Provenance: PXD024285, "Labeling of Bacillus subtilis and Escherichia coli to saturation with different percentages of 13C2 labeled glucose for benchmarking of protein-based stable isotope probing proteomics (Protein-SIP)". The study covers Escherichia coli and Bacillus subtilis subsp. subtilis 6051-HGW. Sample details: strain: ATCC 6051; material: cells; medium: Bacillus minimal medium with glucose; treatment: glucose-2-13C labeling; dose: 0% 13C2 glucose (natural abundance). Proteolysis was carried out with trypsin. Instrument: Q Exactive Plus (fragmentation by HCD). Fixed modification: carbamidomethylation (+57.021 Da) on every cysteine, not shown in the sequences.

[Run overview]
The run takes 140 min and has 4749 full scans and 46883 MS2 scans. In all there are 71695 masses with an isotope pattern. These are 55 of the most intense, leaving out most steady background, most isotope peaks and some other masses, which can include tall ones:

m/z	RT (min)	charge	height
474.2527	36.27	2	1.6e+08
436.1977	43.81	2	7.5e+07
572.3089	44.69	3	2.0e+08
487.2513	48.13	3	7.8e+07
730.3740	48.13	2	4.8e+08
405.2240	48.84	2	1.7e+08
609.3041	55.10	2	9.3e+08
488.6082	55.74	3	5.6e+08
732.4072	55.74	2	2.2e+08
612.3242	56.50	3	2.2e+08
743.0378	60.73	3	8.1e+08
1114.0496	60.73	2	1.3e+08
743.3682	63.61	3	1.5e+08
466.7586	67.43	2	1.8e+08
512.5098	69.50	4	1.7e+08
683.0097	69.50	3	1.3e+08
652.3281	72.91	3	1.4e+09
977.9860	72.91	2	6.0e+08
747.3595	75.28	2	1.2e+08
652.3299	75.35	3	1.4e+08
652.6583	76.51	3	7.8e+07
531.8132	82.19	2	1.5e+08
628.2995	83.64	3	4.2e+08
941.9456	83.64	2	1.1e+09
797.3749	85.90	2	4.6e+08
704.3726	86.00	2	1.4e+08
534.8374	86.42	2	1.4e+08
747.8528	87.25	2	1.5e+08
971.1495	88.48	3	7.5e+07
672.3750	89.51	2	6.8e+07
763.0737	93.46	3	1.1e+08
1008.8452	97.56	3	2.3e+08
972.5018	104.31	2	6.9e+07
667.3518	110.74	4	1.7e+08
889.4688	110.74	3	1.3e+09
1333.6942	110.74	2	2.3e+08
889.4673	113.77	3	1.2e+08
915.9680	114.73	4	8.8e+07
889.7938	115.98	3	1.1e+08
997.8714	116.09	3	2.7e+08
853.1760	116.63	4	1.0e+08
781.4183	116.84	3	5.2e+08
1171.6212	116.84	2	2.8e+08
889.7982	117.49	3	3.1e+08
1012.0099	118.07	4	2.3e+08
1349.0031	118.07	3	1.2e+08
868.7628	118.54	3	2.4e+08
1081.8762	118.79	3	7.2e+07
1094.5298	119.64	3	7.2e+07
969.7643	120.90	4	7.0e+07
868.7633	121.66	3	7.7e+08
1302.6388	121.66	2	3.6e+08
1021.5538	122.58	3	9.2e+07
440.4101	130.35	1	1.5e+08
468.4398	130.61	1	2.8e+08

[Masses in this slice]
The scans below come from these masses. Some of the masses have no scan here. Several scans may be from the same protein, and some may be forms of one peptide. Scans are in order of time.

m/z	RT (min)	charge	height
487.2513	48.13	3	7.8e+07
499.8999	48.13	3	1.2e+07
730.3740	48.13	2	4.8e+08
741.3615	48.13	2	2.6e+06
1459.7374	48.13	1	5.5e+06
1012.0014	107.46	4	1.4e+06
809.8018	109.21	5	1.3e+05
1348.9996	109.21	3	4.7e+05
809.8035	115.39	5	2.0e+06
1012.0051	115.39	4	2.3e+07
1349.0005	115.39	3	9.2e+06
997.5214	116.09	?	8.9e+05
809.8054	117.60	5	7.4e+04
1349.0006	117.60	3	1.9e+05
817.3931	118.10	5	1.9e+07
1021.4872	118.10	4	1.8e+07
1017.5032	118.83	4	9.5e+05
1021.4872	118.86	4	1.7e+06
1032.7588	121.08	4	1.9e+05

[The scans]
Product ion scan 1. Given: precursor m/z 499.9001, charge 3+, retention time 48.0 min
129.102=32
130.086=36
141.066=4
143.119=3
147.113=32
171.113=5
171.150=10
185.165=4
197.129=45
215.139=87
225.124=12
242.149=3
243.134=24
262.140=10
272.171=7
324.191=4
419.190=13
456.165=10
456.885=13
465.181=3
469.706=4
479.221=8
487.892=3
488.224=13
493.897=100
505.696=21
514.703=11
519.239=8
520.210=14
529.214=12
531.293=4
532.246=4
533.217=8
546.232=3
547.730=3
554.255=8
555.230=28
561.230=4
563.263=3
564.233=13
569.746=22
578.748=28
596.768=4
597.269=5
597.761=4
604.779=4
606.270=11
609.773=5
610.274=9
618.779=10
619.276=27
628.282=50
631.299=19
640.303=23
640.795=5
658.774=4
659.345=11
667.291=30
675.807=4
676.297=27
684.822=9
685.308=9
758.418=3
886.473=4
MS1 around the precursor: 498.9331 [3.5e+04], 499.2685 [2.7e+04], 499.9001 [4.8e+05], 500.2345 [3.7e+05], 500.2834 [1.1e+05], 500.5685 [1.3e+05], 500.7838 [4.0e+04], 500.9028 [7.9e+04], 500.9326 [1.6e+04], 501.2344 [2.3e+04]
Best match: ELVVQAGNTGTQDK and a calcium ion in place of two protons (+37.947 Da), position not fixed by the fragments
Confidence in the match: uncertain
From: Flagellin (hag, P02968), if the peptide is right
Peak labels: 129.102 y1-H2O; 130.086 y1-NH3; 147.113 y1; 215.139 a2; 225.124 b2-H2O; 243.134 b2; 324.191 b3-H2O; 419.190 y12^3; 456.885 y13^3; 465.181 y9^2; 493.897 prec-H2O^3; 520.210 y10-H2O^2; 529.214 y10^2; 569.746 y11-H2O^2; 578.748 y11^2; 619.276 y12-H2O^2; 628.282 y12^2; 684.822 y13^2

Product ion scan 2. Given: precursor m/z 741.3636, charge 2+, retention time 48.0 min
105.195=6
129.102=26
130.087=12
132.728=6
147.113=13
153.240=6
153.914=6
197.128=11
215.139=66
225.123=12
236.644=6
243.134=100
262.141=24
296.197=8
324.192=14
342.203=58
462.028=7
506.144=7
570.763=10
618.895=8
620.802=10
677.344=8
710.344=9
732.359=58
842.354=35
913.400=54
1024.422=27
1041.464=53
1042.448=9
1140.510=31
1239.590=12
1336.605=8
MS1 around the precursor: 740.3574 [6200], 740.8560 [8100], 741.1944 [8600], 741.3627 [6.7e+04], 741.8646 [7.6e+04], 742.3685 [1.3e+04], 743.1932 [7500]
Best match: ELVVQAGNTGTQDK, carrying a sodium ion in place of a proton (+21.982 Da) at an undetermined site
Confidence in the match: uncertain
From: Flagellin (hag, P02968), if the peptide is right
Peak labels: 129.102 y1-H2O; 130.087 y1-NH3; 147.113 y1; 215.139 a2; 225.123 b2-H2O; 243.134 b2; 324.192 b3-H2O; 342.203 b3; 570.763 y11^2; 732.359 prec-H2O^2; 842.354 y8; 913.400 y9; 1024.422 y10-NH3; 1041.464 y10; 1140.510 y11; 1239.590 y12

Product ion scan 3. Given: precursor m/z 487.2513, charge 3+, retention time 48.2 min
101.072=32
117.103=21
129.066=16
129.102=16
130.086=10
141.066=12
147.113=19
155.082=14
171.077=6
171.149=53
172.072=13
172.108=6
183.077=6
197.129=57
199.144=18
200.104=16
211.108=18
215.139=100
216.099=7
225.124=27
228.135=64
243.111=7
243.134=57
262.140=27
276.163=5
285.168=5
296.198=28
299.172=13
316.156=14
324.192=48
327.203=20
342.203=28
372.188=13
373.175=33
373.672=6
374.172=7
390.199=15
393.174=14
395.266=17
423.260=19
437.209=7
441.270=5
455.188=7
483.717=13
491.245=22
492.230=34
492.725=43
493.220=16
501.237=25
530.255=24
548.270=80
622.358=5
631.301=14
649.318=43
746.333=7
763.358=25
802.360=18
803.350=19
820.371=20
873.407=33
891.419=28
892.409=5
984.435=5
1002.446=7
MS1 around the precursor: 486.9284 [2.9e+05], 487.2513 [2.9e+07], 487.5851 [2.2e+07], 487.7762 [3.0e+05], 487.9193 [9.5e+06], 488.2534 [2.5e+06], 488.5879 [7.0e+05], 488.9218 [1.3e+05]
Best match: ELVVQAGNTGTQDK
Confidence in the match: secure
From: Flagellin (hag, P02968)
Peak labels: 101.072 Q immonium; 129.066 int AG; 129.102 y1-H2O; 130.086 y1-NH3; 147.113 y1; 171.149 int VV-CO; 172.072 int GN; 172.108 int QA-CO; 199.144 int VV; 200.104 int QA; 215.139 a2; 216.099 int NT; 225.124 b2-H2O; 228.135 int VQ; 243.111 int AGN; 243.134 b2; 262.140 y2; 299.172 int VQA; 316.156 y6-H2O^2; 324.192 b3-H2O; 327.203 int VVQ; 342.203 b3; 372.188 y3-H2O; 373.175 y3-NH3; 373.672 y7-NH3^2; 390.199 y3; 423.260 b4-H2O; 437.209 y9-H2O^2; 441.270 b4; 491.245 y4; 501.237 y10-H2O^2; 530.255 y5-H2O; 548.270 y5; 622.358 b6-H2O; 631.301 y6-H2O; 649.318 y6; 746.333 y7-NH3; 763.358 y7; 802.360 y8-H2O; 803.350 y8-NH3; 820.371 y8; 873.407 y9-H2O; 891.419 y9; 1002.446 y10-NH3

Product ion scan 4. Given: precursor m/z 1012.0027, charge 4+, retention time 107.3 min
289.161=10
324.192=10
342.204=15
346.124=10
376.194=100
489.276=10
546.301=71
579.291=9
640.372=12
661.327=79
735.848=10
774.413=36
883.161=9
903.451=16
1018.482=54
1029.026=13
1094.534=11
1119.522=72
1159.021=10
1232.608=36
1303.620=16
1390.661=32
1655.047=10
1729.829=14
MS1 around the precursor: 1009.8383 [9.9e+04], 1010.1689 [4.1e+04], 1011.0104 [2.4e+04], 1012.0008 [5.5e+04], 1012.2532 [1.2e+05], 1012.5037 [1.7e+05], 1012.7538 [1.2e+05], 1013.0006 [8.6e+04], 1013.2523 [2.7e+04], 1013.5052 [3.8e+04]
Best match: ELVVQAGNTGTQDKATDLQSIQDEISALTDEIDGISNR
Confidence in the match: probable
From: Flagellin (hag, P02968)
Peak labels: 289.161 y2; 324.192 b3-H2O; 342.204 b3; 346.124 int TDE; 376.194 y3; 489.276 y4; 546.301 y5; 640.372 b6; 661.327 y6; 774.413 y7; 903.451 y8; 1018.482 y9; 1029.026 b20^2; 1119.522 y10; 1232.608 y11; 1390.661 y13; 1729.829 y16-H2O

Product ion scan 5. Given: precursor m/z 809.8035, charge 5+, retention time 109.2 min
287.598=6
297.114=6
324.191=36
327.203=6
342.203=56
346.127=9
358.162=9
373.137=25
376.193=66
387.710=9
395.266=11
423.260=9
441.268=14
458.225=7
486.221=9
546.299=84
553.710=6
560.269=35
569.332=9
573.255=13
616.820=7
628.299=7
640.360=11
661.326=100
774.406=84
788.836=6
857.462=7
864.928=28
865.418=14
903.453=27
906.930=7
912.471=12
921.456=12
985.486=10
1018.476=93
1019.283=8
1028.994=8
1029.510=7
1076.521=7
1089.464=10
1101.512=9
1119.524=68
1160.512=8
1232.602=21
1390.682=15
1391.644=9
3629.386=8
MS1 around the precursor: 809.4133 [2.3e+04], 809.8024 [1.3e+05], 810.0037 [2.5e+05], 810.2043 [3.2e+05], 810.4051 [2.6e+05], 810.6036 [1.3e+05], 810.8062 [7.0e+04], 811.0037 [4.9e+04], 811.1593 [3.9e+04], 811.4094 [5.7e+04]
The same neutral mass as scan 4, at another charge, but 2 min later. Shared peaks include scan 4's y5, y6, y7, y8, y9, y10, y11 and y13.
Best match: ELVVQAGNTGTQDKATDLQSIQDEISALTDEIDGISNR
Confidence in the match: probable
From: Flagellin (hag, P02968)
Peak labels: 324.191 b3-H2O; 327.203 int VVQ; 342.203 b3; 358.162 int DEI; 376.193 y3; 387.710 y7^2; 423.260 b4-H2O; 441.268 b4; 458.225 int TDLQ; 486.221 int IQDE; 546.299 y5; 560.269 y10^2; 569.332 b5; 616.820 y11^2; 640.360 b6; 661.326 y6; 774.406 y7; 864.928 b17^2; 865.418 y16-H2O^2; 903.453 y8; 912.471 b9; 921.456 b18^2; 985.486 b19^2; 1018.476 y9; 1028.994 b20^2; 1029.510 y19-H2O^2; 1101.512 y10-H2O; 1119.524 y10; 1232.602 y11; 1390.682 y13

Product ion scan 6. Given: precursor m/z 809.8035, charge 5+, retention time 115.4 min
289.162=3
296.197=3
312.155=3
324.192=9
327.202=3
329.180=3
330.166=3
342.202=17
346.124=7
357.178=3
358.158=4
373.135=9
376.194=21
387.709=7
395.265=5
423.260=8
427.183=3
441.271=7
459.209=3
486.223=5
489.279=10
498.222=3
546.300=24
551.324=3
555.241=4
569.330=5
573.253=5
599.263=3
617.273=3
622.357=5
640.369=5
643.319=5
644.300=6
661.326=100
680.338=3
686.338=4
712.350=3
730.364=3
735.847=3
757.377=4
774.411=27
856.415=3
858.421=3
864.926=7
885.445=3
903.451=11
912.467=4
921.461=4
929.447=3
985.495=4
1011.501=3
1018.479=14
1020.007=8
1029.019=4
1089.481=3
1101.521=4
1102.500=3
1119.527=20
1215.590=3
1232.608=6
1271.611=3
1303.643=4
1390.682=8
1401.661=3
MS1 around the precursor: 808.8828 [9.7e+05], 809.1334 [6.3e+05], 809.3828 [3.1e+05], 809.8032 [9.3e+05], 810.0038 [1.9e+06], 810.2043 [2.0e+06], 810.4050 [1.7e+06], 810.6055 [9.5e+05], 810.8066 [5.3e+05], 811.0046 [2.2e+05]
Same precursor as scan 5, but 6 min later. Recurring here: scan 5's y6, y7, y7^2, y8, y9, y10, y11 and y13.
Best match: ELVVQAGNTGTQDKATDLQSIQDEISALTDEIDGISNR
Confidence in the match: secure
From: Flagellin (hag, P02968)
Peak labels: 289.162 y2; 312.155 int TDL-H2O; 324.192 b3-H2O; 327.202 int VVQ; 329.180 int LQS; 330.166 int TDL; 342.202 b3; 346.124 int TDE; 357.178 int DLQ; 358.158 int DEI; 373.135 int QDE; 376.194 y3; 387.709 y7^2; 423.260 b4-H2O; 441.271 b4; 459.209 int LTDE; 486.223 int IQDE; 489.279 y4; 546.300 y5; 551.324 b5-H2O; 569.330 b5; 622.357 b6-H2O; 640.369 b6; 643.319 y6-H2O; 644.300 y6-NH3; 661.326 y6; 757.377 y7-NH3; 774.411 y7; 856.415 b17-NH3^2; 864.926 b17^2; 885.445 y8-H2O; 903.451 y8; 921.461 b18^2; 929.447 y17-H2O^2; 985.495 b19^2; 1018.479 y9; 1020.007 b20-H2O^2; 1029.019 b20^2; 1101.521 y10-H2O; 1102.500 y10-NH3; 1119.527 y10; 1215.590 y11-NH3; 1232.608 y11; 1271.611 b24^2; 1303.643 y12; 1390.682 y13

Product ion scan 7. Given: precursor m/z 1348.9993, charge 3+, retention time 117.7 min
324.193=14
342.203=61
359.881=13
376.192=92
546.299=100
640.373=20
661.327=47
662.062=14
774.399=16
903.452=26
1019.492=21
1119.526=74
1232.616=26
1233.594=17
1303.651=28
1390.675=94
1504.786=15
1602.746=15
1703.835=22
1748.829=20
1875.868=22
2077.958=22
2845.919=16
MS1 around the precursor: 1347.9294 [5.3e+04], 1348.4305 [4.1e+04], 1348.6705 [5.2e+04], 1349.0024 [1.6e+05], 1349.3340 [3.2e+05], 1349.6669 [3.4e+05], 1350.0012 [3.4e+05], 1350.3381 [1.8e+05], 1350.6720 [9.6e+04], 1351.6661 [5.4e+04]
Same neutral mass as scan 5, in a different charge state, but 8 min later. Shared peaks include that scan's y3, y5, y6, y7, y8, y10, y11 and y13.
Best match: ELVVQAGNTGTQDKATDLQSIQDEISALTDEIDGISNR
Confidence in the match: probable
From: Flagellin (hag, P02968)
Peak labels: 324.193 b3-H2O; 342.203 b3; 376.192 y3; 546.299 y5; 640.373 b6; 661.327 y6; 774.399 y7; 903.452 y8; 1119.526 y10; 1232.616 y11; 1303.651 y12; 1390.675 y13; 1875.868 y17

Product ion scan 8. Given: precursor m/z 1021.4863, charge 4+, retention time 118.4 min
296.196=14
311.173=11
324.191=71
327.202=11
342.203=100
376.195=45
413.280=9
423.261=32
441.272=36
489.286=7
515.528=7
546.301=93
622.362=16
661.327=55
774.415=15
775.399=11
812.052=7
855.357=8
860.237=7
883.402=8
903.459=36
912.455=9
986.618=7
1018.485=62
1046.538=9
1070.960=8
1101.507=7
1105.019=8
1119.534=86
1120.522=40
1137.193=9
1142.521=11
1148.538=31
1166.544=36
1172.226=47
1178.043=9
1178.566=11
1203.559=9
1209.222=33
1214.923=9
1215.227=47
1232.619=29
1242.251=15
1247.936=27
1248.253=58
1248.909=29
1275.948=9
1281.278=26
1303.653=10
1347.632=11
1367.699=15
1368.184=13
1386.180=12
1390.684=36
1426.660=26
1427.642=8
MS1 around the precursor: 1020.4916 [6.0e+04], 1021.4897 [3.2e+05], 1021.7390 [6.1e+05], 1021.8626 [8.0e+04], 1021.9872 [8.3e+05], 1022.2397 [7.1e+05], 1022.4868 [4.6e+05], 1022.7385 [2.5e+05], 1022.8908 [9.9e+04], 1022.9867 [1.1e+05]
Best match: ELVVQAGNTGTQDKATDLQSIQDEISALTDEIDGISNR with a calcium ion in place of two protons (+37.947 Da) (unlocalised)
Confidence in the match: uncertain
From: Flagellin (hag, P02968), if the peptide is right
Peak labels: 324.191 b3-H2O; 327.202 int VVQ; 342.203 b3; 376.195 y3; 413.280 a4; 423.261 b4-H2O; 441.272 b4; 489.286 y4; 546.301 y5; 622.362 b6-H2O; 661.327 y6; 774.415 y7; 903.459 y8; 912.455 b18-H2O^2; 1018.485 y9; 1101.507 y10-H2O; 1119.534 y10; 1148.538 y32^3; 1172.226 y33^3; 1178.043 y21^2; 1232.619 y11; 1247.936 y35^3; 1303.653 y12; 1390.684 y13

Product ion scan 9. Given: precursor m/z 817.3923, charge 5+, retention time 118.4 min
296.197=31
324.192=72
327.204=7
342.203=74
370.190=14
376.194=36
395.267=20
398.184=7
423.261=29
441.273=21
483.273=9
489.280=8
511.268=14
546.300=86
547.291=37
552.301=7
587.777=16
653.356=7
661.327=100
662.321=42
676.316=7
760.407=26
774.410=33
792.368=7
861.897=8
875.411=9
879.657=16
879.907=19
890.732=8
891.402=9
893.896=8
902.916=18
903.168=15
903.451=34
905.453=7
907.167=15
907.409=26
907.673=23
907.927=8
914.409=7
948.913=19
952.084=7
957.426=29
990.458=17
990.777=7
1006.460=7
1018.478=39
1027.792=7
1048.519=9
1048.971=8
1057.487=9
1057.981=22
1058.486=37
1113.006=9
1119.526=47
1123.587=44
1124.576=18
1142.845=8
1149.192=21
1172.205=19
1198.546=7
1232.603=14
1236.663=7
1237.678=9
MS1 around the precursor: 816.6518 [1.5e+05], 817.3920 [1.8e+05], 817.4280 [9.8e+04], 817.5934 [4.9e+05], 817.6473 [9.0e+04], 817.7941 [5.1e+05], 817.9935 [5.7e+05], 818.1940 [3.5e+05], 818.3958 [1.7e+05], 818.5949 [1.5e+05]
Best match: ELVVQAGNTGTQDKATDLQSIQDEISALTDEIDGISNR with a calcium ion in place of two protons (+37.947 Da) (unlocalised)
Confidence in the match: uncertain
From: Flagellin (hag, P02968), if the peptide is right
Peak labels: 324.192 b3-H2O; 327.204 int VVQ; 342.203 b3; 376.194 y3; 423.261 b4-H2O; 441.273 b4; 489.280 y4; 546.300 y5; 552.301 b5-NH3; 661.327 y6; 774.410 y7; 903.451 y8; 948.913 y17-NH3^2; 957.426 y17^2; 1018.478 y9; 1048.971 y19-NH3^2; 1057.487 y19^2; 1113.006 y20-NH3^2; 1119.526 y10; 1172.205 y33^3; 1232.603 y11

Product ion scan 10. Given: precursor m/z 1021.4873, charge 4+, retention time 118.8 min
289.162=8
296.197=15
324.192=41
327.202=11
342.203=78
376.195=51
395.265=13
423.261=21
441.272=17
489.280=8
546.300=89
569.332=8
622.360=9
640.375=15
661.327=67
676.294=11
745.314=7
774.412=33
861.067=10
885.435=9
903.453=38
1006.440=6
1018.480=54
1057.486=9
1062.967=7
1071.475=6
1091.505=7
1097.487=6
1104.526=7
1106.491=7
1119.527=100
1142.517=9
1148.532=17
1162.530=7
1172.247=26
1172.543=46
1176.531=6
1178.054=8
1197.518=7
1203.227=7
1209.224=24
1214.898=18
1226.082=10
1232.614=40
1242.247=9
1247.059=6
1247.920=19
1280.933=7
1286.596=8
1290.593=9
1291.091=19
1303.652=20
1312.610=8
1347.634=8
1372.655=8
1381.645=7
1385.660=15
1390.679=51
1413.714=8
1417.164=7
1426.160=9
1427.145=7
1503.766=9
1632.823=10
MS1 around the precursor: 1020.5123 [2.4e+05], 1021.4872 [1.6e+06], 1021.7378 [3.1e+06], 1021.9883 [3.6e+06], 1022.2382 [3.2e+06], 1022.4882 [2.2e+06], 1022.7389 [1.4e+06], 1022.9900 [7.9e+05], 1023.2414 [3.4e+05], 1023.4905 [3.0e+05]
Best match: none found

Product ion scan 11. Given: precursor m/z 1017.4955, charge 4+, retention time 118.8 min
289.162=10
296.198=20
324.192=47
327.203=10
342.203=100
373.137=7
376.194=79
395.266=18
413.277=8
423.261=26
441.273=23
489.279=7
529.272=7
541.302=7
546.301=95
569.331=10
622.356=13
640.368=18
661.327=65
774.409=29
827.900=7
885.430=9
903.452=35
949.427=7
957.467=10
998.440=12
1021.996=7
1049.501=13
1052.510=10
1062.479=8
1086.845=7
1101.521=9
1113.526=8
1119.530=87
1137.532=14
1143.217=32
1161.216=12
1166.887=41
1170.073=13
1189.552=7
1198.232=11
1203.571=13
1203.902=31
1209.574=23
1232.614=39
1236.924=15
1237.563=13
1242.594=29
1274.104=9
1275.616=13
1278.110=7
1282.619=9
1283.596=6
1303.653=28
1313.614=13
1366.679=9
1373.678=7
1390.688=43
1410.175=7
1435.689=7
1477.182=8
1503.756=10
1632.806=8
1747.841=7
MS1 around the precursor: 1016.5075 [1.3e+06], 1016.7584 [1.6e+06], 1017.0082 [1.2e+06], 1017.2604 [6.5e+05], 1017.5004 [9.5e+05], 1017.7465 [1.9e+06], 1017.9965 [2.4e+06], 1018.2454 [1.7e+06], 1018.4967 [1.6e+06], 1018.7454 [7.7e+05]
Compared with scan 4, this peptide measures about 21.97 Da heavier. Shared peaks include that scan's y4, y5, y6, y7, y8, y10, y11 and y13.
Best match: ELVVQAGNTGTQDKATDLQSIQDEISALTDEIDGISNR with a sodium ion in place of a proton (+21.982 Da); the site is not settled
Confidence in the match: probable
From: Flagellin (hag, P02968)
Peak labels: 289.162 y2; 324.192 b3-H2O; 327.203 int VVQ; 342.203 b3; 376.194 y3; 413.277 a4; 423.261 b4-H2O; 441.273 b4; 489.279 y4; 529.272 y5-NH3; 546.301 y5; 569.331 b5; 622.356 b6-H2O; 640.368 b6; 661.327 y6; 774.409 y7; 903.452 y8; 1049.501 y19^2; 1052.510 y29^3; 1101.521 y10-H2O; 1113.526 y20^2; 1119.530 y10; 1143.217 y32^3; 1166.887 y33^3; 1170.073 y21^2; 1209.574 y34^3; 1232.614 y11; 1242.594 y35^3; 1274.104 b24-NH3^2; 1275.616 y36^3; 1278.110 y23^2; 1282.619 b24^2; 1303.653 y12; 1390.688 y13; 1503.756 y14; 1632.806 y15

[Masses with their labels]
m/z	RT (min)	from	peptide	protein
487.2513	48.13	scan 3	ELVVQAGNTGTQDK	hag
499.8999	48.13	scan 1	ELVVQAGNTGTQDK with a calcium ion in place of two protons (+37.947 Da); the site is not settled (only a guess)	hag, if the peptide is right
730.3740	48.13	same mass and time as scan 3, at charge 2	ELVVQAGNTGTQDK	hag
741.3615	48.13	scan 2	ELVVQAGNTGTQDK with a sodium ion in place of a proton (+21.982 Da); the site is not settled (only a guess)	hag, if the peptide is right
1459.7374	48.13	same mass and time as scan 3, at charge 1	ELVVQAGNTGTQDK	hag
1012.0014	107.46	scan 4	ELVVQAGNTGTQDKATDLQSIQDEISALTDEIDGISNR	hag
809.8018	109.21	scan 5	ELVVQAGNTGTQDKATDLQSIQDEISALTDEIDGISNR	hag
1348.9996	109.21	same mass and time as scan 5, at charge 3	ELVVQAGNTGTQDKATDLQSIQDEISALTDEIDGISNR	hag
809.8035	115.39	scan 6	ELVVQAGNTGTQDKATDLQSIQDEISALTDEIDGISNR	hag
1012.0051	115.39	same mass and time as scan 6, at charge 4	ELVVQAGNTGTQDKATDLQSIQDEISALTDEIDGISNR	hag
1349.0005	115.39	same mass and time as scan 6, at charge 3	ELVVQAGNTGTQDKATDLQSIQDEISALTDEIDGISNR	hag
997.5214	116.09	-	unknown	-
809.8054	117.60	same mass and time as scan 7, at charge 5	ELVVQAGNTGTQDKATDLQSIQDEISALTDEIDGISNR	hag
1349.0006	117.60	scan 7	ELVVQAGNTGTQDKATDLQSIQDEISALTDEIDGISNR	hag
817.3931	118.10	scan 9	ELVVQAGNTGTQDKATDLQSIQDEISALTDEIDGISNR plus a calcium ion in place of two protons (+37.947 Da), site not determined (only a guess)	hag, if the peptide is right
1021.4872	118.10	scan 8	ELVVQAGNTGTQDKATDLQSIQDEISALTDEIDGISNR with a calcium ion in place of two protons (+37.947 Da) (unlocalised) (only a guess)	hag, if the peptide is right
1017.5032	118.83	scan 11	ELVVQAGNTGTQDKATDLQSIQDEISALTDEIDGISNR, carrying a sodium ion in place of a proton (+21.982 Da) at an undetermined site	hag
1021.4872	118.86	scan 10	unknown	-
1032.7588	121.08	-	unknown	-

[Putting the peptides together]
- Scans 3, 4, 5, 6, 7 and 11: 2 peptides of Flagellin (hag, P02968). These scans cover residues 92-129 of its 304 residues. Scans 1, 2, 8 and 9 may belong here too.